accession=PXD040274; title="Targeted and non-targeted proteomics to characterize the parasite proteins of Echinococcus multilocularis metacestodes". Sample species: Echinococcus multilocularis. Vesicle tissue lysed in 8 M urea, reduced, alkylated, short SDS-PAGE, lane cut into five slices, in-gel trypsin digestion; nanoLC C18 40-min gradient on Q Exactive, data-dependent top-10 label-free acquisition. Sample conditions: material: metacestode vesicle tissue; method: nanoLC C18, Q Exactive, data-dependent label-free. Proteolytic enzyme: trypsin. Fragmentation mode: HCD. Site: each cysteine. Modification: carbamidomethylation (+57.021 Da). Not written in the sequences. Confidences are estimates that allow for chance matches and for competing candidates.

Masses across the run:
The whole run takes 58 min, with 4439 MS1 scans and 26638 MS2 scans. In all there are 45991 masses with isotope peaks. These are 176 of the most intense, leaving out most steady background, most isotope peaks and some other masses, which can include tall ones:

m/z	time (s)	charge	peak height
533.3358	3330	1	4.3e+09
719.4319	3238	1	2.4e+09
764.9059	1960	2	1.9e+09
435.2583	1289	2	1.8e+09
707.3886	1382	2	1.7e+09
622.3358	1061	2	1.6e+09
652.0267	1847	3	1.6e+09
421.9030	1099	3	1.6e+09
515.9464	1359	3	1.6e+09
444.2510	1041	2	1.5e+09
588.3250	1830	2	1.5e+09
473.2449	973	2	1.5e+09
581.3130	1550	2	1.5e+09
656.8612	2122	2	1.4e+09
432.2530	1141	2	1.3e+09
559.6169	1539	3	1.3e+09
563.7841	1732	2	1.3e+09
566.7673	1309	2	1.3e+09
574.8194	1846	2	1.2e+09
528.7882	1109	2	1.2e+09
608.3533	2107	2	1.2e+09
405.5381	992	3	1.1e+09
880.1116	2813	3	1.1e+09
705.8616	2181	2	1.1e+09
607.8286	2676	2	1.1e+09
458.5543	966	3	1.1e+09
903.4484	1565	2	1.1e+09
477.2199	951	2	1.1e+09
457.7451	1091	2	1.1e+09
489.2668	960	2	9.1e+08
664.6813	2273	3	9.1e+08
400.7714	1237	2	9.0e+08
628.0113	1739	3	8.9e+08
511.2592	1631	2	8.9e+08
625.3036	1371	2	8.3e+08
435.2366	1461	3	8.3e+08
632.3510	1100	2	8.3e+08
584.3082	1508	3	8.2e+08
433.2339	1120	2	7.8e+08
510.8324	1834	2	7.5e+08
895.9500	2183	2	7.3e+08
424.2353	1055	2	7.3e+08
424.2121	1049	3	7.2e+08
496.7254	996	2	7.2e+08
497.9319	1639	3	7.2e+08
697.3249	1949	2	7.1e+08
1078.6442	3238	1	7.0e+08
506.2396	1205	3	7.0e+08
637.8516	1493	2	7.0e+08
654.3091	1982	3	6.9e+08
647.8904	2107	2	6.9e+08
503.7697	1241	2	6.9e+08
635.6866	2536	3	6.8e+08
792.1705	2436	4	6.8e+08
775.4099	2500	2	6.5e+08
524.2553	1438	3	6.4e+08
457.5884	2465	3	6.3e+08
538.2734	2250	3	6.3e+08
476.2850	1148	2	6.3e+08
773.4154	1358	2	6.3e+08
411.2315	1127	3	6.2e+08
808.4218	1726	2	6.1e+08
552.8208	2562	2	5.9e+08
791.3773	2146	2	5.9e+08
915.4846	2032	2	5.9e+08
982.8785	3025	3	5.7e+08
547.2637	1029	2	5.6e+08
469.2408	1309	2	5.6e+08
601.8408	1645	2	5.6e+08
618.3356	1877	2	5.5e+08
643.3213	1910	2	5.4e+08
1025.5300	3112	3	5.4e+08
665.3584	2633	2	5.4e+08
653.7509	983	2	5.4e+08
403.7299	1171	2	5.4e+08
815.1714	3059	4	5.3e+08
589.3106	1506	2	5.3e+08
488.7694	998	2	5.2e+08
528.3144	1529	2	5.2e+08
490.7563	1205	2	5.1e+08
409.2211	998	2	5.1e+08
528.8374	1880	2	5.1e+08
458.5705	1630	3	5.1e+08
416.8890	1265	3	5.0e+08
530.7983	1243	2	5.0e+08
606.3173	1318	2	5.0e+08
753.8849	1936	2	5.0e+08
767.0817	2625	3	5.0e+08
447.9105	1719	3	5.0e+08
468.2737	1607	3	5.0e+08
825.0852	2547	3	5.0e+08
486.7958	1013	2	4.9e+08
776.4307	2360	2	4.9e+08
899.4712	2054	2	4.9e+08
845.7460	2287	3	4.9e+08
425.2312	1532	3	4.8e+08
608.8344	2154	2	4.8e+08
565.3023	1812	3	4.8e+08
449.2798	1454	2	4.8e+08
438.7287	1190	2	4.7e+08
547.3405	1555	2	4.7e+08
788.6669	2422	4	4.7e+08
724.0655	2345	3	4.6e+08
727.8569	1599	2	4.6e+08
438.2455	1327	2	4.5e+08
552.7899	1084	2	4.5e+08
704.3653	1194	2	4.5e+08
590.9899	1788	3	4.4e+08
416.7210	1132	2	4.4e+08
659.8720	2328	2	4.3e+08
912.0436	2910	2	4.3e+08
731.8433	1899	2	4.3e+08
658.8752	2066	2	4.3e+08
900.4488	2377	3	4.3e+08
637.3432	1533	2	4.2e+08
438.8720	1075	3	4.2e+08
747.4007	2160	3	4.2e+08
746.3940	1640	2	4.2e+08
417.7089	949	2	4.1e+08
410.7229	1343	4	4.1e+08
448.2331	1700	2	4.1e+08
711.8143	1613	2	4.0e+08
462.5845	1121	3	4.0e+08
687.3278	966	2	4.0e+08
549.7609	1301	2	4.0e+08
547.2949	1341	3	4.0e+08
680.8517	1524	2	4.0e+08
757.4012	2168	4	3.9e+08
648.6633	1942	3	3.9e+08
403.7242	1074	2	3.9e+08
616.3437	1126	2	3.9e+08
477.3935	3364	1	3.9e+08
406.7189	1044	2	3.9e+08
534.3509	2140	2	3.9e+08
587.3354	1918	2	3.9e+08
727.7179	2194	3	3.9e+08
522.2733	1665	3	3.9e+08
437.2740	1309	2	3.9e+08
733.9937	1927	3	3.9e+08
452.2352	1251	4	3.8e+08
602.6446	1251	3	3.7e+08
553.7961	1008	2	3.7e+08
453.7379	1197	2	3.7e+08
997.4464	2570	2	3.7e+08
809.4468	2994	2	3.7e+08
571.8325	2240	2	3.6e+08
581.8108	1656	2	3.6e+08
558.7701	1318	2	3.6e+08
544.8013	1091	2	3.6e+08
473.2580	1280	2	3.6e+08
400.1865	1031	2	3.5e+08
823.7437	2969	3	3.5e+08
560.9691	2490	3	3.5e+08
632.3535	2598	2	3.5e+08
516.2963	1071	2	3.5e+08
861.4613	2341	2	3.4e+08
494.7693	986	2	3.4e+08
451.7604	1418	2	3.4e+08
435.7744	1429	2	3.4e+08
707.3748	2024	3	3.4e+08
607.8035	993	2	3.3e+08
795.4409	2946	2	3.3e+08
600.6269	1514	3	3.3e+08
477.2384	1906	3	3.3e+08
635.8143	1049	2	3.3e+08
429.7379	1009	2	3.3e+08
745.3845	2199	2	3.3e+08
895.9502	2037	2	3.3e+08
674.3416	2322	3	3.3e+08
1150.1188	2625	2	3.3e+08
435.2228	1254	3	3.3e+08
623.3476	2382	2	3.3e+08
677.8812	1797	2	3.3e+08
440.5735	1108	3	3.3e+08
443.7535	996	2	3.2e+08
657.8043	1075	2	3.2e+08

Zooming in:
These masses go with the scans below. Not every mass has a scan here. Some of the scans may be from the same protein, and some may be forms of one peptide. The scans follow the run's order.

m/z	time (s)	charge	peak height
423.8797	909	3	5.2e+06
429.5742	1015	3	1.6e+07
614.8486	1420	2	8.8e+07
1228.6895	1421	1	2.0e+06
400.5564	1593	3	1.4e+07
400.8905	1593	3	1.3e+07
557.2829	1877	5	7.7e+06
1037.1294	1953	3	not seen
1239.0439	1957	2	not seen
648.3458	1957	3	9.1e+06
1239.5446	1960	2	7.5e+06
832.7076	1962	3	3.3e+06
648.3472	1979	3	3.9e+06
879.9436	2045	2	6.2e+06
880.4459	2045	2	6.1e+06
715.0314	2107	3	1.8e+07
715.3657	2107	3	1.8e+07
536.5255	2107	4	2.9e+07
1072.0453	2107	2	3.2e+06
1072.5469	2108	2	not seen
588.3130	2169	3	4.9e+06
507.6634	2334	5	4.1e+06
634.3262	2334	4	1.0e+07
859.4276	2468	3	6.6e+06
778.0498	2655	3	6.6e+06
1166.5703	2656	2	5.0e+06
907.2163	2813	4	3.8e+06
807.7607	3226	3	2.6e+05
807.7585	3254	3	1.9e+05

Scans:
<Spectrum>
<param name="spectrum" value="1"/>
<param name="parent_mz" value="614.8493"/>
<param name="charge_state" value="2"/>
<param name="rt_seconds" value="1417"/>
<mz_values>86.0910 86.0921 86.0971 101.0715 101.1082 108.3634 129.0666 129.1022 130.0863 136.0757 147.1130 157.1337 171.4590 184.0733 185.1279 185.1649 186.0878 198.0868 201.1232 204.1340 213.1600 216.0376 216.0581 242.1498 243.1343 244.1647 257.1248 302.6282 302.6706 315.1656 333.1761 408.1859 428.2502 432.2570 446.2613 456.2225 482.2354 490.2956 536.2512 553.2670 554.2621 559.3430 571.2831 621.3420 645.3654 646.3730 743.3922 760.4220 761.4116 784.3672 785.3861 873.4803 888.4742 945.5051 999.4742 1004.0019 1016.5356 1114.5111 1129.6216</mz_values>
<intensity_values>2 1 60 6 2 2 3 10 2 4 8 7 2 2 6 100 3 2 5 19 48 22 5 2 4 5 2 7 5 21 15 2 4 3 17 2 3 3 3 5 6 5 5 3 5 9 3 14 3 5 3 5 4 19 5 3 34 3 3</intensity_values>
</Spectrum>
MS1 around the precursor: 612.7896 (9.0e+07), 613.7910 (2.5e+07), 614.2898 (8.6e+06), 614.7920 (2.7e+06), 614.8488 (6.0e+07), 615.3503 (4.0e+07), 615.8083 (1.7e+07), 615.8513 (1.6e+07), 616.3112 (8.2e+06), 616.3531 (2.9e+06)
Assignment: VLAGQNSLIEGK - 99%
Protein: F-actin-capping protein subunit alpha (EmuJ_000989000, A0A068YFS1)
Ions assigned: [(86.0971, "imm. L/I"), (101.0715, "imm. Q"), (101.1082, "imm. K"), (129.0666, "AG internal"), (129.1022, "y1-H2O"), (130.0863, "y1-NH3"), (147.1130, "y1"), (157.1337, "LA-CO internal"), (185.1279, "LA internal"), (185.1649, "a2"), (186.0878, "GQ internal"), (201.1232, "SL internal"), (204.1340, "y2"), (213.1600, "b2"), (242.1498, "LAG internal"), (243.1343, "IE internal"), (257.1248, "AGQ internal"), (315.1656, "y3-H2O"), (333.1761, "y3"), (428.2502, "y4-H2O"), (446.2613, "y4"), (559.3430, "y5"), (646.3730, "y6"), (743.3922, "y7-NH3"), (760.4220, "y7"), (888.4742, "y8"), (945.5051, "y9"), (1016.5356, "y10"), (1129.6216, "y11")]

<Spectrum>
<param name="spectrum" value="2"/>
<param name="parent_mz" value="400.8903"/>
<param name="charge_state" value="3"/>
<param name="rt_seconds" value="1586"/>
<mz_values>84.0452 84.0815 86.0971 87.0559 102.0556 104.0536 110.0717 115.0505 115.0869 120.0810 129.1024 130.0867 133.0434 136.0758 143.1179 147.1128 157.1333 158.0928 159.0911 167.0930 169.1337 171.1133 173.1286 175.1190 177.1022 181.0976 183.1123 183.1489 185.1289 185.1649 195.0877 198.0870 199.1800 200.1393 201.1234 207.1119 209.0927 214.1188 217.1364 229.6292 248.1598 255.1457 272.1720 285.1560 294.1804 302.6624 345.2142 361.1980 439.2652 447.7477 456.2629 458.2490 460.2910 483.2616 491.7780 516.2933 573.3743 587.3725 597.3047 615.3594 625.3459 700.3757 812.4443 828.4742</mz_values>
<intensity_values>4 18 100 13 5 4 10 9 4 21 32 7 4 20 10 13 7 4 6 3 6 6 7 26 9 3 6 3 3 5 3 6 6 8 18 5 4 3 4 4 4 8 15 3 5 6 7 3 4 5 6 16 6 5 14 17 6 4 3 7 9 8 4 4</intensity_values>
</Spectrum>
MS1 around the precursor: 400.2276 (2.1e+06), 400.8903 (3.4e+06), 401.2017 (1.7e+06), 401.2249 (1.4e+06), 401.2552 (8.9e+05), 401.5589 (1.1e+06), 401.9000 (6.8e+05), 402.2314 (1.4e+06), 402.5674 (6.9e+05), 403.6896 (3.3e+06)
Assignment: GGGSIKLEPWR isolated at M+1 - 99%
Protein: F-actin-capping protein subunit alpha (EmuJ_000989000, A0A068YFS1)
Ions assigned: [(84.0452, "imm. E-H2O"), (84.0815, "imm. K-NH3"), (86.0971, "imm. L/I"), (87.0559, "a2"), (102.0556, "imm. E"), (115.0505, "b2"), (158.0928, "y1-NH3"), (159.0911, "imm. W"), (175.1190, "y1"), (229.6292, "y3^2"), (361.1980, "y2"), (458.2490, "y3"), (483.2616, "b6-NH3"), (700.3757, "y5"), (828.4742, "y6")]

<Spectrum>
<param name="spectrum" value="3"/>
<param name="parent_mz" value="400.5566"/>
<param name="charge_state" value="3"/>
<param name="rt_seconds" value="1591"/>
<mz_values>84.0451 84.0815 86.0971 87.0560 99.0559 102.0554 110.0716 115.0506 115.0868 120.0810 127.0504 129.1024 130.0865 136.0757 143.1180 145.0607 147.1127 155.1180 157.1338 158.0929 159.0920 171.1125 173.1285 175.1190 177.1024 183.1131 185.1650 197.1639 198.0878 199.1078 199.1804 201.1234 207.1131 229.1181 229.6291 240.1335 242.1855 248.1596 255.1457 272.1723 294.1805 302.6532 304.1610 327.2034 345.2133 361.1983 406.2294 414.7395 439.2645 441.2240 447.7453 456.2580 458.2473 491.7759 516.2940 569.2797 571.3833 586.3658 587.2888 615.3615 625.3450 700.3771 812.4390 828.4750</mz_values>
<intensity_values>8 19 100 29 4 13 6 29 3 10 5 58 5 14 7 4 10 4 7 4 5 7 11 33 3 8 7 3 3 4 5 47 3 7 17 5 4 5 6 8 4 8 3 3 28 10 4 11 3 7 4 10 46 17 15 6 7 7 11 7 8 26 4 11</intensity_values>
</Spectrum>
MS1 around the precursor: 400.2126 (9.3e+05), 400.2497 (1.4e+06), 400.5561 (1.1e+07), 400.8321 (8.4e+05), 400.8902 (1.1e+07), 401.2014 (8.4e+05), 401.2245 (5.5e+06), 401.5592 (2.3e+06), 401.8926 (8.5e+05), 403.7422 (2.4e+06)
Assignment: GGGSIKLEPWR - 99%
Protein: F-actin-capping protein subunit alpha (EmuJ_000989000, A0A068YFS1)
Ions assigned: [(84.0451, "imm. E-H2O"), (84.0815, "imm. K-NH3"), (86.0971, "imm. L/I"), (87.0560, "a2"), (102.0554, "imm. E"), (115.0506, "b2"), (127.0504, "GS-H2O internal"), (145.0607, "GS internal"), (158.0929, "y1-NH3"), (159.0920, "imm. W"), (173.1285, "SI-CO internal"), (175.1190, "y1"), (183.1131, "SI-H2O internal"), (201.1234, "SI internal"), (229.6291, "y3^2"), (242.1855, "IK internal"), (361.1983, "y2"), (406.2294, "y6-NH3^2"), (414.7395, "y6^2"), (441.2240, "y3-NH3"), (458.2473, "y3"), (569.2797, "y4-H2O"), (587.2888, "y4"), (700.3771, "y5"), (828.4750, "y6")]

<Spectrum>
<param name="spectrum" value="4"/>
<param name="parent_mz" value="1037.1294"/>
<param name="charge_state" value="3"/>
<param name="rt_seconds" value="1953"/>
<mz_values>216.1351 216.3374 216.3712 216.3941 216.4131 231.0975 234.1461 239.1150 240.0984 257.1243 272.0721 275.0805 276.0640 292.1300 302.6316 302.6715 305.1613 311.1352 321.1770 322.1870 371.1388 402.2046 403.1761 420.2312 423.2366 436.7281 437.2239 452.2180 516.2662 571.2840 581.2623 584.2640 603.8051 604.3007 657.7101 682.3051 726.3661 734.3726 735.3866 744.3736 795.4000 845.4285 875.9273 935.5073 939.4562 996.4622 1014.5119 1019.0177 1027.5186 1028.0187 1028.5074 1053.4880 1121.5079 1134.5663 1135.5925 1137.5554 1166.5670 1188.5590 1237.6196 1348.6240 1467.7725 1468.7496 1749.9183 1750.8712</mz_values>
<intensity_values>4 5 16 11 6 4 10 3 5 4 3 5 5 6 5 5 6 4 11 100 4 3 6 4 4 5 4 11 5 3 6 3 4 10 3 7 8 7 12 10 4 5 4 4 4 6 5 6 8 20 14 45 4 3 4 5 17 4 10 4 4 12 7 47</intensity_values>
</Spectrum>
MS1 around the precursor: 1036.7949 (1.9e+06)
Assignment: EVCNKITECDSDYQQAIGSNLTEMSSK isolated at M+2 - 90%
Protein: F-actin-capping protein subunit alpha (EmuJ_000989000, A0A068YFS1)
Ions assigned: [(216.1351, "y2-H2O"), (234.1461, "y2"), (321.1770, "y3"), (371.1388, "b3-H2O"), (403.1761, "CNK internal"), (452.2180, "y4"), (581.2623, "y5"), (682.3051, "y6"), (726.3661, "b6-H2O"), (744.3736, "b6"), (795.4000, "y7"), (845.4285, "b7"), (996.4622, "y9"), (1053.4880, "y10"), (1166.5670, "y11"), (1237.6196, "y12"), (1348.6240, "y13-NH3")]

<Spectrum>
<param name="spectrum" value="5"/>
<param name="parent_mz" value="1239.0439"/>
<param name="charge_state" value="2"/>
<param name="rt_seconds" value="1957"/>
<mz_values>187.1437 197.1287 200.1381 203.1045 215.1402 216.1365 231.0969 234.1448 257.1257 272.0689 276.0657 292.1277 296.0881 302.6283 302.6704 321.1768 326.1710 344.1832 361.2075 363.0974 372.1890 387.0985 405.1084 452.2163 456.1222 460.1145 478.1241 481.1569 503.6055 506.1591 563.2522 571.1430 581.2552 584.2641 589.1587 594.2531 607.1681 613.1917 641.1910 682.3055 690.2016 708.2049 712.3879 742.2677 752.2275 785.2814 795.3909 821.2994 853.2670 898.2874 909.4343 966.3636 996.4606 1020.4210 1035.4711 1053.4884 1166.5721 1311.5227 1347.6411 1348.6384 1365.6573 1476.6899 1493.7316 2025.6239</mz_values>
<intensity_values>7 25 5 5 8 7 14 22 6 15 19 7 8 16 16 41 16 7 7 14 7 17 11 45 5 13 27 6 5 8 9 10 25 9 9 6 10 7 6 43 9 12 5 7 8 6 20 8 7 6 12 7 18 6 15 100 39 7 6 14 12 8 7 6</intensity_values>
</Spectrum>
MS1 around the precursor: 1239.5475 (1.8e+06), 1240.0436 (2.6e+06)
Assignment: ITECDSDYQQAIGSNLTEMSSK - 99%
Protein: F-actin-capping protein subunit alpha (EmuJ_000989000, A0A068YFS1)
Ions assigned: [(187.1437, "a2"), (197.1287, "b2-H2O"), (203.1045, "TE-CO internal"), (215.1402, "b2"), (216.1365, "y2-H2O"), (231.0969, "TE internal"), (234.1448, "y2"), (257.1257, "QQ internal"), (276.0657, "CD internal"), (292.1277, "YQ internal"), (321.1768, "y3"), (326.1710, "b3-H2O"), (344.1832, "b3"), (363.0974, "CDS internal"), (372.1890, "IGSN internal"), (387.0985, "ECD-H2O internal"), (405.1084, "ECD internal"), (452.2163, "y4"), (478.1241, "CDSD internal"), (481.1569, "DSDY internal"), (563.2522, "y5-H2O"), (581.2552, "y5"), (682.3055, "y6"), (795.3909, "y7"), (821.2994, "b7"), (909.4343, "y8"), (966.3636, "b8-H2O"), (996.4606, "y9"), (1035.4711, "y10-H2O"), (1053.4884, "y10"), (1166.5721, "y11"), (1311.5227, "b11"), (1347.6411, "y13-H2O"), (1348.6384, "y13-NH3"), (1365.6573, "y13"), (1476.6899, "y14-NH3"), (1493.7316, "y14")]

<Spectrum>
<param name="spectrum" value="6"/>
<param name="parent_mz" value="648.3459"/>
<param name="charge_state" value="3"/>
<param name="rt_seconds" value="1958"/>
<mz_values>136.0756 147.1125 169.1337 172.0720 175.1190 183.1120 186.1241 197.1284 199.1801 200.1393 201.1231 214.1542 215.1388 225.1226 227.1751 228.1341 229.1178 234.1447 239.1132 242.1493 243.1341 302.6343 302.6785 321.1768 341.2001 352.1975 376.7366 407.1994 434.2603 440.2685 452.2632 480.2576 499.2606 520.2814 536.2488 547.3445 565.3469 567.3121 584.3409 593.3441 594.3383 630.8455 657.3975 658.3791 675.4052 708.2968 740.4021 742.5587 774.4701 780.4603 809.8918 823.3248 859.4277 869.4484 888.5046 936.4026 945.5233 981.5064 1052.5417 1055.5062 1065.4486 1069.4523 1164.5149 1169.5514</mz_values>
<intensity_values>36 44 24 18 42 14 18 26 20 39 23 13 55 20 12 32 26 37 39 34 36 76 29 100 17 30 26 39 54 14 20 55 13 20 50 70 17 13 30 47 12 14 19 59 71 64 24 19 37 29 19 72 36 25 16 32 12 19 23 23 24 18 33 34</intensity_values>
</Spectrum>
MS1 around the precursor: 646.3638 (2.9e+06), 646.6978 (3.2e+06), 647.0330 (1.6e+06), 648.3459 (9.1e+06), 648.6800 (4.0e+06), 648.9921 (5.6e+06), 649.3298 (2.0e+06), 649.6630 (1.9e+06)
Assignment: IQTHIFEEGNVQLLSSK - 99%
Protein: F-actin-capping protein subunit alpha (EmuJ_000989000, A0A068YFS1)
Ions assigned: [(147.1125, "y1"), (214.1542, "a2"), (225.1226, "b2-NH3"), (234.1447, "y2"), (242.1493, "b2"), (321.1768, "y3"), (352.1975, "THI internal"), (434.2603, "y4"), (452.2632, "a4"), (480.2576, "b4"), (547.3445, "y5"), (565.3469, "a5"), (593.3441, "b5"), (657.3975, "y6-H2O"), (658.3791, "y6-NH3"), (675.4052, "y6"), (740.4021, "b6"), (774.4701, "y7"), (869.4484, "b7"), (888.5046, "y8"), (945.5233, "y9"), (1055.5062, "b9"), (1169.5514, "b10")]
Further peaks fit a co-eluting peptide: IKVENPVVELDGDEMTR (3+), giving y1 175.1190, y4 536.2488, b5 584.3409, y6 708.2968, b7 780.4603, y7 823.3248, y8 936.4026, y9 1065.4486, y10 1164.5149

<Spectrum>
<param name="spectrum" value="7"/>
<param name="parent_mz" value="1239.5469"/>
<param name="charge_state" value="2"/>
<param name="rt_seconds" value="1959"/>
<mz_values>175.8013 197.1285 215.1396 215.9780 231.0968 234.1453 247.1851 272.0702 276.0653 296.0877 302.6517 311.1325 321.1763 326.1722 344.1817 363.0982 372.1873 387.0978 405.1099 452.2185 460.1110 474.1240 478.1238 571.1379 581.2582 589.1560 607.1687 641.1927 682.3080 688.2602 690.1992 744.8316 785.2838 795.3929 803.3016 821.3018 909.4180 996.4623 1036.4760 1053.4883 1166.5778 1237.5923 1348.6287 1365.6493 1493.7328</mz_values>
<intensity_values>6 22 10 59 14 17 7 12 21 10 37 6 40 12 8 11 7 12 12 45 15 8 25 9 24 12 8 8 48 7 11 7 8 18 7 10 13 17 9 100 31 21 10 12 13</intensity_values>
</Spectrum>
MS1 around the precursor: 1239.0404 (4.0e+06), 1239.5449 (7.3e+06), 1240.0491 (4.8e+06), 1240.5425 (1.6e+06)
Assignment: ITECDSDYQQAIGSNLTEMSSK isolated at M+1 - 99%
Protein: F-actin-capping protein subunit alpha (EmuJ_000989000, A0A068YFS1)
Ions assigned: [(197.1285, "b2-H2O"), (215.1396, "b2"), (231.0968, "TE internal"), (234.1453, "y2"), (276.0653, "CD internal"), (321.1763, "y3"), (326.1722, "b3-H2O"), (344.1817, "b3"), (363.0982, "CDS internal"), (372.1873, "IGSN internal"), (387.0978, "ECD-H2O internal"), (405.1099, "ECD internal"), (452.2185, "y4"), (478.1238, "CDSD internal"), (581.2582, "y5"), (682.3080, "y6"), (688.2602, "b6-H2O"), (795.3929, "y7"), (803.3016, "b7-H2O"), (821.3018, "b7"), (996.4623, "y9"), (1036.4760, "y10-NH3"), (1053.4883, "y10"), (1166.5778, "y11"), (1237.5923, "y12"), (1348.6287, "y13-NH3"), (1365.6493, "y13"), (1493.7328, "y14")]

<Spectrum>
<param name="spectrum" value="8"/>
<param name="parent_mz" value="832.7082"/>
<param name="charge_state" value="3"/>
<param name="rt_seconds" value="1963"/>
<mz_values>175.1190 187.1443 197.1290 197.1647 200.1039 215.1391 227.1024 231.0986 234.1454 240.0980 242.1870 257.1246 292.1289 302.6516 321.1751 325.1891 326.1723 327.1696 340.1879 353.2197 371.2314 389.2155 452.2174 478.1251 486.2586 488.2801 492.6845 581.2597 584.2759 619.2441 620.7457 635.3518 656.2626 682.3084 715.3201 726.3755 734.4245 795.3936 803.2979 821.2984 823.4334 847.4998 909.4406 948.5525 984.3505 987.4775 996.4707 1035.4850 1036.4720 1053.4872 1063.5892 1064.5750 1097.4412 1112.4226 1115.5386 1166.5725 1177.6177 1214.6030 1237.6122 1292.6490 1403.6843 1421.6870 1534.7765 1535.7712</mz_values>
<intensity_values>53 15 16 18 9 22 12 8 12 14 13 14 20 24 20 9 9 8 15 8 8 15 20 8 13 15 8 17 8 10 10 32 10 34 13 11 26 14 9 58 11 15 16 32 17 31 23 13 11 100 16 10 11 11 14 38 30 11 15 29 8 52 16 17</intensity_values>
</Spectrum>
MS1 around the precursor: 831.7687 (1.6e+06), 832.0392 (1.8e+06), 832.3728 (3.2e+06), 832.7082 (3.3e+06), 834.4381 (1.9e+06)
Assignment: ITECDSDYQQAIGSNLTEM[Oxidation]SSK isolated at M+3 - 80%
Protein: F-actin-capping protein subunit alpha (EmuJ_000989000, A0A068YFS1), if the peptide is right
Ions assigned: [(187.1443, "a2"), (197.1290, "b2-H2O"), (215.1391, "b2"), (234.1454, "y2"), (321.1751, "y3"), (326.1723, "b3-H2O"), (619.2441, "b5"), (803.2979, "b7-H2O"), (821.2984, "b7"), (984.3505, "b8"), (1112.4226, "b9")]

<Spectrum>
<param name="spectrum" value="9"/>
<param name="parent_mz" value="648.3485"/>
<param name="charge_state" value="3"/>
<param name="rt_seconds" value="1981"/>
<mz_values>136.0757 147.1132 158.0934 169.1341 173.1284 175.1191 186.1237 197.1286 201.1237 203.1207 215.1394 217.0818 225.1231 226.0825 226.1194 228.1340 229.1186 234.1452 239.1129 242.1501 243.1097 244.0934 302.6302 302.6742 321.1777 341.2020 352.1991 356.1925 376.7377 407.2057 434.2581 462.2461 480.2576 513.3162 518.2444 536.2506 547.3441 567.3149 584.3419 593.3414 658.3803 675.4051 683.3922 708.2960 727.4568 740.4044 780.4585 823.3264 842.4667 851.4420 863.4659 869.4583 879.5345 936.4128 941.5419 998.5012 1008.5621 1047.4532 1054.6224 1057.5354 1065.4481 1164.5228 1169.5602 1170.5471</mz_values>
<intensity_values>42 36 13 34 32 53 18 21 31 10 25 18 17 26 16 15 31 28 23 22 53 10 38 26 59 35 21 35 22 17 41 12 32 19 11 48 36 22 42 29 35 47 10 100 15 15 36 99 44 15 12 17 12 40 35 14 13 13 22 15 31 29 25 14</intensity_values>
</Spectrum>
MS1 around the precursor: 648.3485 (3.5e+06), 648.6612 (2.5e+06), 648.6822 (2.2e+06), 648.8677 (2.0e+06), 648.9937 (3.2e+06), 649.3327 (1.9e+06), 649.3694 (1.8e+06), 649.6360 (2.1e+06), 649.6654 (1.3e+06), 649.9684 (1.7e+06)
Same precursor as scan 6 and at about the same time. The peaks in common include scan 6's b7, b10, y1, y2, y3, y4, y5 and y6.
Assignment: IQTHIFEEGNVQLLSSK - 99%
Protein: F-actin-capping protein subunit alpha (EmuJ_000989000, A0A068YFS1)
Ions assigned: [(147.1132, "y1"), (225.1231, "b2-NH3"), (234.1452, "y2"), (242.1501, "b2"), (321.1777, "y3"), (352.1991, "THI internal"), (434.2581, "y4"), (462.2461, "b4-H2O"), (480.2576, "b4"), (547.3441, "y5"), (593.3414, "b5"), (658.3803, "y6-NH3"), (675.4051, "y6"), (740.4044, "b6"), (851.4420, "y15^2"), (869.4583, "b7"), (998.5012, "b8"), (1169.5602, "b10")]
Further peaks fit a co-eluting peptide: IKVENPVVELDGDEMTR (3+), giving y1 175.1191, y3 407.2057, y4 536.2506, b5 584.3419, y6 708.2960, b7 780.4585, y7 823.3264, b8 879.5345, y8 936.4128, y9 1065.4481, y10 1164.5228

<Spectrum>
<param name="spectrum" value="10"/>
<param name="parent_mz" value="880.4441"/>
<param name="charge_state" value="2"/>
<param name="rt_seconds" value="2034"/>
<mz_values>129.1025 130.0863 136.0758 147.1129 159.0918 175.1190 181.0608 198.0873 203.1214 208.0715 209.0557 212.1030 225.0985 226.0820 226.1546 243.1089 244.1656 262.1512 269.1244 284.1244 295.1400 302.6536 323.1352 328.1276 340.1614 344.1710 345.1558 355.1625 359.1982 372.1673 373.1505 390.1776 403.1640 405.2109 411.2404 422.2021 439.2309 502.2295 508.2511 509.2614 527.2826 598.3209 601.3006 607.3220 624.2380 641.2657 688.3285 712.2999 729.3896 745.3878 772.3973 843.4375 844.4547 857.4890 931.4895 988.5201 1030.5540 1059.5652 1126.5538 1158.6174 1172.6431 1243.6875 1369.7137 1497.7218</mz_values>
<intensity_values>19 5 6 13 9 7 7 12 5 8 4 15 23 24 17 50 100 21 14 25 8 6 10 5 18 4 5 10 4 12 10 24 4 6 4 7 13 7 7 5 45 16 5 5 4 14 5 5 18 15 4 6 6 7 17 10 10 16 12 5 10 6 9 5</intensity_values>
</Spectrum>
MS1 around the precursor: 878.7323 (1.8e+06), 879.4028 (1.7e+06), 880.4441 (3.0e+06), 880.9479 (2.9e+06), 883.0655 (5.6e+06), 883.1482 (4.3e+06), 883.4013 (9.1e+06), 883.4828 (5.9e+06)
Assignment: QNFPNGAVSVFAPADPK isolated at M+1 - 99%
Protein: F-actin-capping protein subunit alpha (EmuJ_000989000, A0A068YFS1)
Ions assigned: [(129.1025, "y1-H2O"), (130.0863, "y1-NH3"), (147.1129, "y1"), (212.1030, "PN internal"), (225.0985, "b2-H2O"), (226.0820, "b2-NH3"), (226.1546, "y2-H2O"), (243.1089, "b2"), (244.1656, "y2"), (269.1244, "PNG internal"), (284.1244, "PAD internal"), (340.1614, "PNGA internal"), (355.1625, "APAD internal"), (372.1673, "b3-H2O"), (373.1505, "b3-NH3"), (390.1776, "b3"), (405.2109, "SVFA internal"), (439.2309, "PNGAV internal"), (527.2826, "y5"), (598.3209, "y6"), (641.2657, "b6-NH3"), (712.2999, "b7-NH3"), (745.3878, "y7"), (844.4547, "y8"), (931.4895, "y9"), (1030.5540, "y10"), (1158.6174, "y12"), (1369.7137, "y14"), (1497.7218, "b15-H2O")]

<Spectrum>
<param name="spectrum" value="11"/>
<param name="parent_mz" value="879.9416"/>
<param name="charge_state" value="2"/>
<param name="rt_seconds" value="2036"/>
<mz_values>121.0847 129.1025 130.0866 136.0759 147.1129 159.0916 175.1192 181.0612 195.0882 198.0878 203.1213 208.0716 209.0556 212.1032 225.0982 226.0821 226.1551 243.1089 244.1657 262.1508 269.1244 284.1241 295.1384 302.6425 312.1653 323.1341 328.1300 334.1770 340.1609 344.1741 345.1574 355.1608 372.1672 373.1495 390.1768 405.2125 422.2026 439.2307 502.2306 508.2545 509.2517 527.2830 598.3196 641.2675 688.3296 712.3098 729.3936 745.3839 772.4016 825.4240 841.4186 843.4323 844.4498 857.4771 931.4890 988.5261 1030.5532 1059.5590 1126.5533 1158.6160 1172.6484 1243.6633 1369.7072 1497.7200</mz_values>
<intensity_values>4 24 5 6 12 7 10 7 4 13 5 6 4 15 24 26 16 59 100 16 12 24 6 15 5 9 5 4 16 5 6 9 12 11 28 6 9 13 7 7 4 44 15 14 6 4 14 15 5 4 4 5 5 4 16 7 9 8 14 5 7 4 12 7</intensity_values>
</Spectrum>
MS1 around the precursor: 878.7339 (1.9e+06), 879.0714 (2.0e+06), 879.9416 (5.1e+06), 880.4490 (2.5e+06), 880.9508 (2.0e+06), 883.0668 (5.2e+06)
Assignment: QNFPNGAVSVFAPADPK - 99%
Protein: F-actin-capping protein subunit alpha (EmuJ_000989000, A0A068YFS1)
Ions assigned: [(129.1025, "y1-H2O"), (130.0866, "y1-NH3"), (147.1129, "y1"), (212.1032, "PN internal"), (225.0982, "b2-H2O"), (226.0821, "b2-NH3"), (226.1551, "y2-H2O"), (243.1089, "b2"), (244.1657, "y2"), (269.1244, "PNG internal"), (284.1241, "PAD internal"), (334.1770, "SVF internal"), (340.1609, "PNGA internal"), (355.1608, "APAD internal"), (372.1672, "b3-H2O"), (373.1495, "b3-NH3"), (390.1768, "b3"), (405.2125, "SVFA internal"), (439.2307, "PNGAV internal"), (527.2830, "y5"), (598.3196, "y6"), (641.2675, "b6-NH3"), (712.3098, "b7-NH3"), (745.3839, "y7"), (844.4498, "y8"), (931.4890, "y9"), (1030.5532, "y10"), (1158.6160, "y12"), (1369.7072, "y14"), (1497.7200, "b15-H2O")]

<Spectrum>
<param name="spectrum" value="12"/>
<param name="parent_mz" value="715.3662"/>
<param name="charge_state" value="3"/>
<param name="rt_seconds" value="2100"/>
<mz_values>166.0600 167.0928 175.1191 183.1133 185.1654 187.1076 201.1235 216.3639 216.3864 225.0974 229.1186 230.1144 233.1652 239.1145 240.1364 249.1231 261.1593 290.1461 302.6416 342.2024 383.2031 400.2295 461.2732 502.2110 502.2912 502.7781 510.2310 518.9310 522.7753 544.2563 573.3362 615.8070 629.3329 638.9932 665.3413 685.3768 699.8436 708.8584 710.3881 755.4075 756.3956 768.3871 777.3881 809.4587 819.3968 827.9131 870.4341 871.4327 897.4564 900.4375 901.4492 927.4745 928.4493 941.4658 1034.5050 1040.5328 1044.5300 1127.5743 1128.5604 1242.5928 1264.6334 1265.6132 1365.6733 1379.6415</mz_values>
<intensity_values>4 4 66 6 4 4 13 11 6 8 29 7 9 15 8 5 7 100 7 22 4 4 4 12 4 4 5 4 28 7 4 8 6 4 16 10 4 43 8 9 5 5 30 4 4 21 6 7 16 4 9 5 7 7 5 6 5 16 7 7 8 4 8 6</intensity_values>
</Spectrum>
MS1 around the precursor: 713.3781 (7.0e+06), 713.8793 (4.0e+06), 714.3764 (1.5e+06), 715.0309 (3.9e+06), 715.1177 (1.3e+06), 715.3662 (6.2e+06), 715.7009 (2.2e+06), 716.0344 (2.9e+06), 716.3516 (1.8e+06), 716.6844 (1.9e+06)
Assignment: LDLFTHSVADVSSLRPDDR isolated at M+1 - 99%
Protein: F-actin-capping protein subunit alpha (EmuJ_000989000, A0A068YFS1)
Ions assigned: [(175.1191, "y1"), (187.1076, "SV internal"), (201.1235, "a2"), (225.0974, "HS internal"), (229.1186, "b2"), (233.1652, "LF-CO internal"), (239.1145, "TH internal"), (249.1231, "FT internal"), (261.1593, "LF internal"), (290.1461, "y2"), (342.2024, "b3"), (522.7753, "y9^2"), (615.8070, "y11^2"), (638.9932, "y17^3"), (665.3413, "y12^2"), (708.8584, "y13^2"), (768.3871, "y14-H2O^2"), (777.3881, "y14^2"), (819.3968, "y15-NH3^2"), (827.9131, "y15^2"), (901.4492, "y16^2"), (927.4745, "b17^2"), (928.4493, "y8-NH3")]

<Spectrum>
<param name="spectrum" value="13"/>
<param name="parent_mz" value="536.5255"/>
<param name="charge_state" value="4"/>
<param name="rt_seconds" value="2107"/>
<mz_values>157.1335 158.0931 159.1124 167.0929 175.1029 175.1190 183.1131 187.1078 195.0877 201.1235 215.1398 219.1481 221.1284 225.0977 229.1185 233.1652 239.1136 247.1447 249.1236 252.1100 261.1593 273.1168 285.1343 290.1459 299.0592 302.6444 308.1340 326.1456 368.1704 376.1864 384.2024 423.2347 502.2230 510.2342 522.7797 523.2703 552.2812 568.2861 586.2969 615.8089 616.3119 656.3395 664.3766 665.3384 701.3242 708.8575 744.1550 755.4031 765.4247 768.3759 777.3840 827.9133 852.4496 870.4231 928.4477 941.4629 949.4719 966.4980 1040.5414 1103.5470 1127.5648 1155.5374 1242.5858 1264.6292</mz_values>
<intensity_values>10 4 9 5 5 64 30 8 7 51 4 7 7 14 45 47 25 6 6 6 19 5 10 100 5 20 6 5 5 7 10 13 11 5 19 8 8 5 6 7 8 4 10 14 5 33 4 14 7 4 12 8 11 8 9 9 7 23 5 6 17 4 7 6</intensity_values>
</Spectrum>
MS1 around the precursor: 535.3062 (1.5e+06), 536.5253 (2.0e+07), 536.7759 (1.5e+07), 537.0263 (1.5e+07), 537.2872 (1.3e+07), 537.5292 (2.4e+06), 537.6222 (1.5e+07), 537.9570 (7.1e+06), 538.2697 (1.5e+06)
Assignment: LDLFTHSVADVSSLRPDDR - 99%
Protein: F-actin-capping protein subunit alpha (EmuJ_000989000, A0A068YFS1)
Ions assigned: [(158.0931, "y1-NH3"), (159.1124, "SV-CO internal"), (175.1190, "y1"), (187.1078, "SV internal"), (201.1235, "a2"), (221.1284, "FT-CO internal"), (225.0977, "HS internal"), (229.1185, "b2"), (233.1652, "LF-CO internal"), (239.1136, "TH internal"), (249.1236, "FT internal"), (261.1593, "LF internal"), (273.1168, "y2-NH3"), (290.1459, "y2"), (308.1340, "THS-H2O internal"), (326.1456, "THS internal"), (376.1864, "DLF internal"), (502.2230, "y4"), (522.7797, "y9^2"), (552.2812, "y15^3"), (615.8089, "y11^2"), (616.3119, "y11^2 iso1"), (656.3395, "y12-H2O^2"), (665.3384, "y12^2"), (708.8575, "y13^2"), (768.3759, "y14-H2O^2"), (777.3840, "y14^2"), (827.9133, "y15^2"), (928.4477, "y8-NH3"), (949.4719, "y17-NH3^2"), (966.4980, "b9-H2O")]

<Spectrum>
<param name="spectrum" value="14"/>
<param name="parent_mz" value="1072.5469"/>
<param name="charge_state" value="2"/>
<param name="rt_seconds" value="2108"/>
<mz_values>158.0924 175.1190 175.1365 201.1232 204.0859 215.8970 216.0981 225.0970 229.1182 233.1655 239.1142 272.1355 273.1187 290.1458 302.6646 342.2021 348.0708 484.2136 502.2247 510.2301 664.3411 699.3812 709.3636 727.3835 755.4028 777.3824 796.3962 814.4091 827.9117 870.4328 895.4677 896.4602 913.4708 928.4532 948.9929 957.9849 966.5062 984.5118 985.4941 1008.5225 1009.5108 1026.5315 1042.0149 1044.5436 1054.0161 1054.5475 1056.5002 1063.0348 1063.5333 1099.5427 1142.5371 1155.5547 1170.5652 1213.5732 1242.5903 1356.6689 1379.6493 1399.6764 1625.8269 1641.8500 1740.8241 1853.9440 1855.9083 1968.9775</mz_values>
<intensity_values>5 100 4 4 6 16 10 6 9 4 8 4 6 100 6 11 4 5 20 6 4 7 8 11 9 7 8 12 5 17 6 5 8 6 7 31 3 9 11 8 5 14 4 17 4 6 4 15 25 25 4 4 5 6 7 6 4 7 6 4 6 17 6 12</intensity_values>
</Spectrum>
Assignment: LDLFTHSVADVSSLRPDDR isolated at M+1 - 99%
Protein: F-actin-capping protein subunit alpha (EmuJ_000989000, A0A068YFS1)
Ions assigned: [(158.0924, "y1-NH3"), (175.1190, "y1"), (201.1232, "a2"), (225.0970, "HS internal"), (229.1182, "b2"), (239.1142, "TH internal"), (272.1355, "y2-H2O"), (273.1187, "y2-NH3"), (290.1458, "y2"), (342.2021, "b3"), (484.2136, "y4-H2O"), (502.2247, "y4"), (699.3812, "a6"), (709.3636, "b6-H2O"), (727.3835, "b6"), (777.3824, "y14^2"), (796.3962, "b7-H2O"), (814.4091, "b7"), (827.9117, "y15^2"), (895.4677, "b8-H2O"), (913.4708, "b8"), (928.4532, "y8-NH3"), (957.9849, "y17^2"), (966.5062, "b9-H2O"), (984.5118, "b9"), (1026.5315, "y9-H2O"), (1044.5436, "y9"), (1063.0348, "prec-H2O^2"), (1063.5333, "prec-NH3^2"), (1099.5427, "b10"), (1142.5371, "y10-NH3"), (1213.5732, "y11-NH3"), (1399.6764, "y13-NH3"), (1641.8500, "b15"), (1853.9440, "b17"), (1968.9775, "b18")]

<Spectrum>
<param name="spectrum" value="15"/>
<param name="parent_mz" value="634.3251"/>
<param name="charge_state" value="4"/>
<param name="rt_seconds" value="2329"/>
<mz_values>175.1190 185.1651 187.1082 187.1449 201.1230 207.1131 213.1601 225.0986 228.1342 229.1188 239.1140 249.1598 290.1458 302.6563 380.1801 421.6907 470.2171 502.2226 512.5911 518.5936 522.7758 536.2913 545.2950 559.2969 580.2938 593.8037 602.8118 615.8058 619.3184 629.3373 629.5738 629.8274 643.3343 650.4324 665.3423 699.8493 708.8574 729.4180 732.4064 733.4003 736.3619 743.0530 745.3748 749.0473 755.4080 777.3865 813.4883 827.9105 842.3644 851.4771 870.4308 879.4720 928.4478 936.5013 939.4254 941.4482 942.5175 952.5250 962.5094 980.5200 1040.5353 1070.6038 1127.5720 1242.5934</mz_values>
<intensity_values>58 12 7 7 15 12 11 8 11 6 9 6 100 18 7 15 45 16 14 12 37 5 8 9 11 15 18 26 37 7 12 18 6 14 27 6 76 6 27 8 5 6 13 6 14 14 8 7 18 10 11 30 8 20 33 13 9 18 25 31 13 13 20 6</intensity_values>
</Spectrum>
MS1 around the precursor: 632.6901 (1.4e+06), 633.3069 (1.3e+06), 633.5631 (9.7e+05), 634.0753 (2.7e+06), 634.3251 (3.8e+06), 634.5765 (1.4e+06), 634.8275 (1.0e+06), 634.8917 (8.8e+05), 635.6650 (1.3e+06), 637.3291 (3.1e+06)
Assignment: SFRLDLFTHSVADVSSLRPDDR isolated at M+1 - 99%
Protein: F-actin-capping protein subunit alpha (EmuJ_000989000, A0A068YFS1)
Ions assigned: [(175.1190, "y1"), (187.1082, "SV internal"), (201.1230, "SL internal"), (207.1131, "a2"), (225.0986, "HS internal"), (229.1188, "LD internal"), (239.1140, "TH internal"), (290.1458, "y2"), (502.2226, "y4"), (518.5936, "y14^3"), (522.7758, "y9^2"), (559.2969, "b9^2"), (580.2938, "y10^2"), (593.8037, "b10-H2O^2"), (602.8118, "b10^2"), (615.8058, "y11^2"), (619.3184, "b5"), (629.5738, "prec-H2O^4"), (629.8274, "prec-H2O^4 iso1"), (643.3343, "b11-H2O^2"), (665.3423, "y12^2"), (699.8493, "y13-H2O^2"), (708.8574, "y13^2"), (732.4064, "b6"), (745.3748, "b13^2"), (777.3865, "y14^2"), (827.9105, "y15^2"), (851.4771, "a7"), (879.4720, "b7"), (928.4478, "y8-NH3"), (952.5250, "a8"), (962.5094, "b8-H2O"), (980.5200, "b8")]

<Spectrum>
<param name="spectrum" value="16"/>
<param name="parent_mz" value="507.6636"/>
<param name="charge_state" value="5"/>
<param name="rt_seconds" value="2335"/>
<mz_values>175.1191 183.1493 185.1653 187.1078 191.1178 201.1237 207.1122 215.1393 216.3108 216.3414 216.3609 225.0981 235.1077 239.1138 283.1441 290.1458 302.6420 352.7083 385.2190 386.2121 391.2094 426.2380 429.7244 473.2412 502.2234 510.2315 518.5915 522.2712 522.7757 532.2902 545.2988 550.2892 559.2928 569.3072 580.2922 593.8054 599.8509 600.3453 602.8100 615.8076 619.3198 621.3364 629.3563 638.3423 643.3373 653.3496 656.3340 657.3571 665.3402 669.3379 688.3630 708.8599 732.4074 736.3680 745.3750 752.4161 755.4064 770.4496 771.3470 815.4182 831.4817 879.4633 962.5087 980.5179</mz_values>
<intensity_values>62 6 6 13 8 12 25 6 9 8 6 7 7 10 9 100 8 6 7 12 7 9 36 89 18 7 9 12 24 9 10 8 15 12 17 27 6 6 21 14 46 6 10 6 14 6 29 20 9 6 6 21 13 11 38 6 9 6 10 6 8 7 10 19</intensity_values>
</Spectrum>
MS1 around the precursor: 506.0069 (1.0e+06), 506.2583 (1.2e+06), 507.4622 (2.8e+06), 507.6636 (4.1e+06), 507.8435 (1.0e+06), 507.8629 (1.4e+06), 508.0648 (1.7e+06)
Assignment: SFRLDLFTHSVADVSSLRPDDR isolated at M+1 - 99%
Protein: F-actin-capping protein subunit alpha (EmuJ_000989000, A0A068YFS1)
Ions assigned: [(175.1191, "y1"), (187.1078, "SV internal"), (201.1237, "SL internal"), (207.1122, "a2"), (225.0981, "HS internal"), (235.1077, "b2"), (239.1138, "TH internal"), (290.1458, "y2"), (385.2190, "RLD internal"), (386.2121, "y6^2"), (391.2094, "b3"), (429.7244, "y7^2"), (473.2412, "y8^2"), (502.2234, "y4"), (518.5915, "y14^3"), (522.7757, "y9^2"), (532.2902, "FRLD internal"), (550.2892, "b9-H2O^2"), (559.2928, "b9^2"), (580.2922, "y10^2"), (593.8054, "b10-H2O^2"), (602.8100, "b10^2"), (615.8076, "y11^2"), (619.3198, "b5"), (643.3373, "b11-H2O^2"), (656.3340, "y12-H2O^2"), (665.3402, "y12^2"), (708.8599, "y13^2"), (732.4074, "b6"), (736.3680, "b13-H2O^2"), (745.3750, "b13^2"), (879.4633, "b7"), (962.5087, "b8-H2O"), (980.5179, "b8")]

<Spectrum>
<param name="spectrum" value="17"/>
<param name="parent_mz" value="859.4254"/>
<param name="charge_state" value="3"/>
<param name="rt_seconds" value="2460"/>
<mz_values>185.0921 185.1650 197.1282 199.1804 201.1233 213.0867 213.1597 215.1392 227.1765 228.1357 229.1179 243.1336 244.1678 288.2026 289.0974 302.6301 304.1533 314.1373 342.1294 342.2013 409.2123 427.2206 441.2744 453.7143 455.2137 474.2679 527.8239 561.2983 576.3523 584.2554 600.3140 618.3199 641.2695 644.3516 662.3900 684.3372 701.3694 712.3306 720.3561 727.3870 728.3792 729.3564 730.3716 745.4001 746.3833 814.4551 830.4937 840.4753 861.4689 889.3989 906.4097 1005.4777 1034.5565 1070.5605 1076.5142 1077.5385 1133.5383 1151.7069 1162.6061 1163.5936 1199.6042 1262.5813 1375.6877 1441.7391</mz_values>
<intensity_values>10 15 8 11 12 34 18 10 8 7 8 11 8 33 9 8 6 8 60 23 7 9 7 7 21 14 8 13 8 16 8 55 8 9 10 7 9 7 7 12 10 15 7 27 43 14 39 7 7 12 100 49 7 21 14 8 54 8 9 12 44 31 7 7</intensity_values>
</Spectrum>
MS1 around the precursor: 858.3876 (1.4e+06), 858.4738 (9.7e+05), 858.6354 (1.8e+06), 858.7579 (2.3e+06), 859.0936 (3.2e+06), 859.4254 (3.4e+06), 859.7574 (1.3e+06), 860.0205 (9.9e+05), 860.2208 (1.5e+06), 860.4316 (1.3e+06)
Assignment: SRWTLTIPDEIEGAVCQGSGEIR isolated at M+2 - 99%
Protein: F-actin-capping protein subunit alpha (EmuJ_000989000, A0A068YFS1)
Ions assigned: [(185.0921, "PD-CO internal"), (197.1282, "TL-H2O internal"), (213.0867, "PD internal"), (215.1392, "TL internal"), (228.1357, "GAV internal"), (243.1336, "EI internal"), (288.2026, "y2"), (289.0974, "CQ internal"), (342.1294, "PDE internal"), (427.2206, "TIPD internal"), (453.7143, "y8^2"), (455.2137, "IPDE internal"), (474.2679, "y4"), (561.2983, "y5"), (584.2554, "PDEIE internal"), (600.3140, "b10^2"), (618.3199, "y6"), (644.3516, "b5"), (727.3870, "b6-H2O"), (728.3792, "b6-NH3"), (729.3564, "y7-NH3"), (745.4001, "b6"), (746.3833, "y7"), (840.4753, "b7-H2O"), (906.4097, "y8"), (1005.4777, "y9"), (1070.5605, "b9"), (1076.5142, "y10"), (1133.5383, "y11"), (1199.6042, "b10"), (1262.5813, "y12"), (1441.7391, "b12")]

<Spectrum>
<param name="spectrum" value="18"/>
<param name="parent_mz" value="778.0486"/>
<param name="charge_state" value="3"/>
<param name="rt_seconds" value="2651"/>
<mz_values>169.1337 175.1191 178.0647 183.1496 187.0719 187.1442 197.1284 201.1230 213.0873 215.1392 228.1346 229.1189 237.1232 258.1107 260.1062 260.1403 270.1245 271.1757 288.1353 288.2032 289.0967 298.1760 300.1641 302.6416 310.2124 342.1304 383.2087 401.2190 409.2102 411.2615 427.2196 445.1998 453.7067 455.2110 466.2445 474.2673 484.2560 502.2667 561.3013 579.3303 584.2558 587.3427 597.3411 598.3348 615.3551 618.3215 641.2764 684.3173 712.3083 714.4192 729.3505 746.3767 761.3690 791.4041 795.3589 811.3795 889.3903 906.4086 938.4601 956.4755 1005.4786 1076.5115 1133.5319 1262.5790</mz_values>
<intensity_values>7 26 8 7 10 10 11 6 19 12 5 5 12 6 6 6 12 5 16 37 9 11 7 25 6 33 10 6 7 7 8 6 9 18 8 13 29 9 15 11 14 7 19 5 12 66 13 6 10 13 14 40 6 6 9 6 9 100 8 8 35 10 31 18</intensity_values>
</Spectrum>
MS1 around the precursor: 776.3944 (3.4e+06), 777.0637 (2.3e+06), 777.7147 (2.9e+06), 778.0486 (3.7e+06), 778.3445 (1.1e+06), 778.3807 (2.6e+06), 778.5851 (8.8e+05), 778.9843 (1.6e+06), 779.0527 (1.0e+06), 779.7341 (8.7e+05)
Assignment: WTLTIPDEIEGAVCQGSGEIR isolated at M+1 - 99%
Protein: F-actin-capping protein subunit alpha (EmuJ_000989000, A0A068YFS1)
Ions assigned: [(175.1191, "y1"), (187.0719, "EG internal"), (187.1442, "TL-CO internal"), (197.1284, "TL-H2O internal"), (213.0873, "PD internal"), (215.1392, "TL internal"), (228.1346, "GAV internal"), (258.1107, "EGA internal"), (260.1062, "VC internal"), (260.1403, "a2"), (270.1245, "b2-H2O"), (271.1757, "y2-NH3"), (288.1353, "b2"), (288.2032, "y2"), (289.0967, "CQ internal"), (342.1304, "PDE internal"), (383.2087, "b3-H2O"), (401.2190, "b3"), (427.2196, "TIPD internal"), (445.1998, "y8-NH3^2"), (453.7067, "y8^2"), (455.2110, "IPDE internal"), (474.2673, "y4"), (484.2560, "b4-H2O"), (502.2667, "b4"), (561.3013, "y5"), (584.2558, "PDEIE internal"), (597.3411, "b5-H2O"), (615.3551, "b5"), (618.3215, "y6"), (641.2764, "PDEIEG internal"), (729.3505, "y7-NH3"), (746.3767, "y7"), (889.3903, "y8-NH3"), (906.4086, "y8"), (938.4601, "b8-H2O"), (956.4755, "b8"), (1005.4786, "y9"), (1076.5115, "y10"), (1133.5319, "y11"), (1262.5790, "y12")]

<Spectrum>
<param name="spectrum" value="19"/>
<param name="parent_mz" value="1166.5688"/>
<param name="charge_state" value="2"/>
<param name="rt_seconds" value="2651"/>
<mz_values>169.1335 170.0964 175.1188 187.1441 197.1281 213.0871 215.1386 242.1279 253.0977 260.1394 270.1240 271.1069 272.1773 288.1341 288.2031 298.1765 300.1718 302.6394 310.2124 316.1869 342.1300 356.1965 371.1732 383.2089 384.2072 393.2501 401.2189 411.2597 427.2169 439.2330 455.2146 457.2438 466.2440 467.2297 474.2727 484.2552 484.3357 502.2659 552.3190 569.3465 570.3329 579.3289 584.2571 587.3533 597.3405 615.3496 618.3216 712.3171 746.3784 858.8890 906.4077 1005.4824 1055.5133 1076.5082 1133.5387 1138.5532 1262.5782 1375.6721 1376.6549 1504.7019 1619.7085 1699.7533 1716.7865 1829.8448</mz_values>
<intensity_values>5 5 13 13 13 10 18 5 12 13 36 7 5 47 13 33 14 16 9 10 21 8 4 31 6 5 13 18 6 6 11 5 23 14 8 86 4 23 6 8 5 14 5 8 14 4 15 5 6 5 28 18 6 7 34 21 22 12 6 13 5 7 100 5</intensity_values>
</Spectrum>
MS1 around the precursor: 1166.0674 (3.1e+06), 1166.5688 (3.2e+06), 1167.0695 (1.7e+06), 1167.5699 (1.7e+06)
Assignment: WTLTIPDEIEGAVCQGSGEIR isolated at M+1 - 99%
Protein: F-actin-capping protein subunit alpha (EmuJ_000989000, A0A068YFS1)
Ions assigned: [(175.1188, "y1"), (187.1441, "TL-CO internal"), (197.1281, "TL-H2O internal"), (213.0871, "PD internal"), (215.1386, "TL internal"), (260.1394, "a2"), (270.1240, "b2-H2O"), (288.1341, "b2"), (288.2031, "y2"), (298.1765, "TLT-H2O internal"), (316.1869, "TLT internal"), (342.1300, "PDE internal"), (383.2089, "b3-H2O"), (401.2189, "b3"), (427.2169, "TIPD internal"), (455.2146, "IPDE internal"), (457.2438, "y4-NH3"), (474.2727, "y4"), (484.2552, "b4-H2O"), (502.2659, "b4"), (584.2571, "PDEIE internal"), (587.3533, "a5"), (597.3405, "b5-H2O"), (615.3496, "b5"), (618.3216, "y6"), (746.3784, "y7"), (858.8890, "y16^2"), (906.4077, "y8"), (1005.4824, "y9"), (1076.5082, "y10"), (1133.5387, "y11"), (1262.5782, "y12"), (1375.6721, "y13"), (1504.7019, "y14"), (1699.7533, "y16-NH3"), (1716.7865, "y16"), (1829.8448, "y17")]

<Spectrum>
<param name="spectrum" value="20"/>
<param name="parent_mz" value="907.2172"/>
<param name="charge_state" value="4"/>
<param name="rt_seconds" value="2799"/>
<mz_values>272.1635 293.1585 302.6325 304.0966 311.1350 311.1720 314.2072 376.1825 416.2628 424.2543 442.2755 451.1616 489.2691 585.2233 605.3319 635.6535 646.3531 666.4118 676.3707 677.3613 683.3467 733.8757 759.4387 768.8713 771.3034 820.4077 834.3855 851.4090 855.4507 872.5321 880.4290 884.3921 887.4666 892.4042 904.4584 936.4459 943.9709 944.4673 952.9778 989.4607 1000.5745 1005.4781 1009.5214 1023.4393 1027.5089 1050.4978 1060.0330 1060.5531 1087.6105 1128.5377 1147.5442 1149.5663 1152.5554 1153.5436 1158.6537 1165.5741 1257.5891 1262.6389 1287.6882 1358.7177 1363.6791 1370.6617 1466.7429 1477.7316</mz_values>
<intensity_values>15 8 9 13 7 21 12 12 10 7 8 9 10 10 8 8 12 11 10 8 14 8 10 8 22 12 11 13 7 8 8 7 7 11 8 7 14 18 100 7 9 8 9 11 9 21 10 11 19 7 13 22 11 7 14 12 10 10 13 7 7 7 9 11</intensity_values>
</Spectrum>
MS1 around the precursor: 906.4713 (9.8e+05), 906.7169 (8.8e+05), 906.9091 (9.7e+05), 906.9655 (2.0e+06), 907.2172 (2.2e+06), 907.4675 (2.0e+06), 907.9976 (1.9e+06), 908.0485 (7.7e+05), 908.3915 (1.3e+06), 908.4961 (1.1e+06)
Assignment: SLLQYAMEQTIQVTLPGSSVNTLVTEHGHLGDGK isolated at M+2 - 98%
Protein: F-actin-capping protein subunit alpha (EmuJ_000989000, A0A068YFS1)
Ions assigned: [(314.2072, "b3"), (376.1825, "y4"), (424.2543, "b4-H2O"), (489.2691, "y5"), (605.3319, "b5"), (635.6535, "y19^3"), (676.3707, "b6"), (683.3467, "y7"), (820.4077, "y8"), (904.4584, "y18^2"), (936.4459, "b8"), (943.9709, "y19-H2O^2"), (944.4673, "y19-NH3^2"), (952.9778, "y19^2"), (1009.5214, "y20^2"), (1050.4978, "y10"), (1060.0330, "y21^2"), (1147.5442, "b10-H2O"), (1149.5663, "y11"), (1165.5741, "b10"), (1262.6389, "y12"), (1363.6791, "y13"), (1477.7316, "y14")]

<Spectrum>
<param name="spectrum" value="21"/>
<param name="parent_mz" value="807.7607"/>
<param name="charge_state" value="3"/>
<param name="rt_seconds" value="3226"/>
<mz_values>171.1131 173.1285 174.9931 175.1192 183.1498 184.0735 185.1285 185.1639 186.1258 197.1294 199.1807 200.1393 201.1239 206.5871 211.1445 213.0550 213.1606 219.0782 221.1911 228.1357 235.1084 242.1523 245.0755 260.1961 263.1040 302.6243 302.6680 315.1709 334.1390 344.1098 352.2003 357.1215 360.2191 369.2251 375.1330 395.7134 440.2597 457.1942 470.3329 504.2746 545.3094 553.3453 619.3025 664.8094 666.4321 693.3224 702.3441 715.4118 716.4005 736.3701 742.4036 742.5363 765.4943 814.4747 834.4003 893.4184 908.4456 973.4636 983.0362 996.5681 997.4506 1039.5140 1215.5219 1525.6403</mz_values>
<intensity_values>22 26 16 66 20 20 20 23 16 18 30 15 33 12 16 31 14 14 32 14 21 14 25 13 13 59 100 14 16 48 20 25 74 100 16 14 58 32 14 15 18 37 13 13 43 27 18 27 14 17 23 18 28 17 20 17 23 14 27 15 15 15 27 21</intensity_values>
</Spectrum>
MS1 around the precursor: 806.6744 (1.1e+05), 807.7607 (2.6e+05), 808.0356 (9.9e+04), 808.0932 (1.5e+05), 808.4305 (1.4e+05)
Assignment: [Acetyl]-GDEISADERAEIGASLVLLAPPR - 99%
Protein: F-actin-capping protein subunit alpha (EmuJ_000989000, A0A068YFS1)
Ions assigned: [(175.1192, "y1"), (242.1523, "IGA internal"), (344.1098, "b3"), (352.2003, "y3-NH3"), (369.2251, "y3"), (440.2597, "y4"), (457.1942, "b4"), (553.3453, "y5"), (664.8094, "b12^2"), (666.4321, "y6"), (693.3224, "b13^2"), (765.4943, "y7"), (983.0362, "y19^2"), (1215.5219, "b11")]

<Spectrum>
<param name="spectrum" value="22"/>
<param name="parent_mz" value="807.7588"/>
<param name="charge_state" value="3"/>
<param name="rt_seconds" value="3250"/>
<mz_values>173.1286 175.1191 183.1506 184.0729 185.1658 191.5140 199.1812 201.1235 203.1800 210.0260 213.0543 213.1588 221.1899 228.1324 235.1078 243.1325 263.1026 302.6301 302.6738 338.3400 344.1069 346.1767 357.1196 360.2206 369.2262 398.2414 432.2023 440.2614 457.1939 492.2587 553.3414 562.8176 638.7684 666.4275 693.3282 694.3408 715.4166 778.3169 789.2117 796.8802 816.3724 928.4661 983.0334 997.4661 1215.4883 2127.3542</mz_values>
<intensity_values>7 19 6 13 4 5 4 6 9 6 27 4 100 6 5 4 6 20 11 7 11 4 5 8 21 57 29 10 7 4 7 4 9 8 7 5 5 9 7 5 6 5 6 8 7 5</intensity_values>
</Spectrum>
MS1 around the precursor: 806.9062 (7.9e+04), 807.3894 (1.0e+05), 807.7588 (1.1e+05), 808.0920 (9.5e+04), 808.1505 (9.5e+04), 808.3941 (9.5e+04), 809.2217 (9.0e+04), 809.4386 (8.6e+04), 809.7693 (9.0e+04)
The same precursor as scan 21 and at about the same time. Shared peaks include scan 21's b3, b4, y1, y3, y4, y5, y6 and y19^2.
Assignment: [Acetyl]-GDEISADERAEIGASLVLLAPPR - 90%
Protein: F-actin-capping protein subunit alpha (EmuJ_000989000, A0A068YFS1)
Ions assigned: [(175.1191, "y1"), (344.1069, "b3"), (369.2262, "y3"), (440.2614, "y4"), (457.1939, "b4"), (553.3414, "y5"), (666.4275, "y6"), (983.0334, "y19^2"), (1215.4883, "b11")]

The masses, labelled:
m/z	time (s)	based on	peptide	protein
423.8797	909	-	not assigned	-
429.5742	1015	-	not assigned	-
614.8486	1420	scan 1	VLAGQNSLIEGK	F-actin-capping protein subunit alpha (A0A068YFS1)
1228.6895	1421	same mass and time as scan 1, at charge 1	VLAGQNSLIEGK	F-actin-capping protein subunit alpha (A0A068YFS1)
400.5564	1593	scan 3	GGGSIKLEPWR	F-actin-capping protein subunit alpha (A0A068YFS1)
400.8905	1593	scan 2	GGGSIKLEPWR isolated at M+1	F-actin-capping protein subunit alpha (A0A068YFS1)
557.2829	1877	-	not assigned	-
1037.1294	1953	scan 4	EVCNKITECDSDYQQAIGSNLTEMSSK isolated at M+2	F-actin-capping protein subunit alpha (A0A068YFS1)
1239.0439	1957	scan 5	ITECDSDYQQAIGSNLTEMSSK	F-actin-capping protein subunit alpha (A0A068YFS1)
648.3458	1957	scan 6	IQTHIFEEGNVQLLSSK	F-actin-capping protein subunit alpha (A0A068YFS1)
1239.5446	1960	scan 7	ITECDSDYQQAIGSNLTEMSSK isolated at M+1	F-actin-capping protein subunit alpha (A0A068YFS1)
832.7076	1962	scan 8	ITECDSDYQQAIGSNLTEM[Oxidation]SSK isolated at M+3 (uncertain)	F-actin-capping protein subunit alpha (A0A068YFS1), if the peptide is right
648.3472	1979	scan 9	IQTHIFEEGNVQLLSSK	F-actin-capping protein subunit alpha (A0A068YFS1)
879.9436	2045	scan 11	QNFPNGAVSVFAPADPK	F-actin-capping protein subunit alpha (A0A068YFS1)
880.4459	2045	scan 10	QNFPNGAVSVFAPADPK isolated at M+1	F-actin-capping protein subunit alpha (A0A068YFS1)
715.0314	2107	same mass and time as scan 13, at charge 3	LDLFTHSVADVSSLRPDDR	F-actin-capping protein subunit alpha (A0A068YFS1)
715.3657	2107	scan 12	LDLFTHSVADVSSLRPDDR isolated at M+1	F-actin-capping protein subunit alpha (A0A068YFS1)
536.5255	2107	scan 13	LDLFTHSVADVSSLRPDDR	F-actin-capping protein subunit alpha (A0A068YFS1)
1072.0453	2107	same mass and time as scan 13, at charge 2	LDLFTHSVADVSSLRPDDR	F-actin-capping protein subunit alpha (A0A068YFS1)
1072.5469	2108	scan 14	LDLFTHSVADVSSLRPDDR isolated at M+1	F-actin-capping protein subunit alpha (A0A068YFS1)
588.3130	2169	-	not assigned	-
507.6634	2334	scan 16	SFRLDLFTHSVADVSSLRPDDR isolated at M+1	F-actin-capping protein subunit alpha (A0A068YFS1)
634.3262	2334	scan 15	SFRLDLFTHSVADVSSLRPDDR isolated at M+1	F-actin-capping protein subunit alpha (A0A068YFS1)
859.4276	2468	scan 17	SRWTLTIPDEIEGAVCQGSGEIR isolated at M+2	F-actin-capping protein subunit alpha (A0A068YFS1)
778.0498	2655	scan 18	WTLTIPDEIEGAVCQGSGEIR isolated at M+1	F-actin-capping protein subunit alpha (A0A068YFS1)
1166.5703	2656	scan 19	WTLTIPDEIEGAVCQGSGEIR isolated at M+1	F-actin-capping protein subunit alpha (A0A068YFS1)
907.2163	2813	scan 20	SLLQYAMEQTIQVTLPGSSVNTLVTEHGHLGDGK isolated at M+2	F-actin-capping protein subunit alpha (A0A068YFS1)
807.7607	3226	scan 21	[Acetyl]-GDEISADERAEIGASLVLLAPPR	F-actin-capping protein subunit alpha (A0A068YFS1)
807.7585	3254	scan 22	[Acetyl]-GDEISADERAEIGASLVLLAPPR	F-actin-capping protein subunit alpha (A0A068YFS1)

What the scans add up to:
- Scans 1, 2, 3, 4, 5, 6, 7, 9, 10, 11, 12, 13, 14, 15, 16, 17, 18, 19, 20, 21 and 22: 12 peptides of F-actin-capping protein subunit alpha (EmuJ_000989000, A0A068YFS1). These scans cover residues 2-24, 35-46, 50-83, 92-124, 137-153, 176-215 and 232-258 of its 318 residues. Scan 8 may belong here too.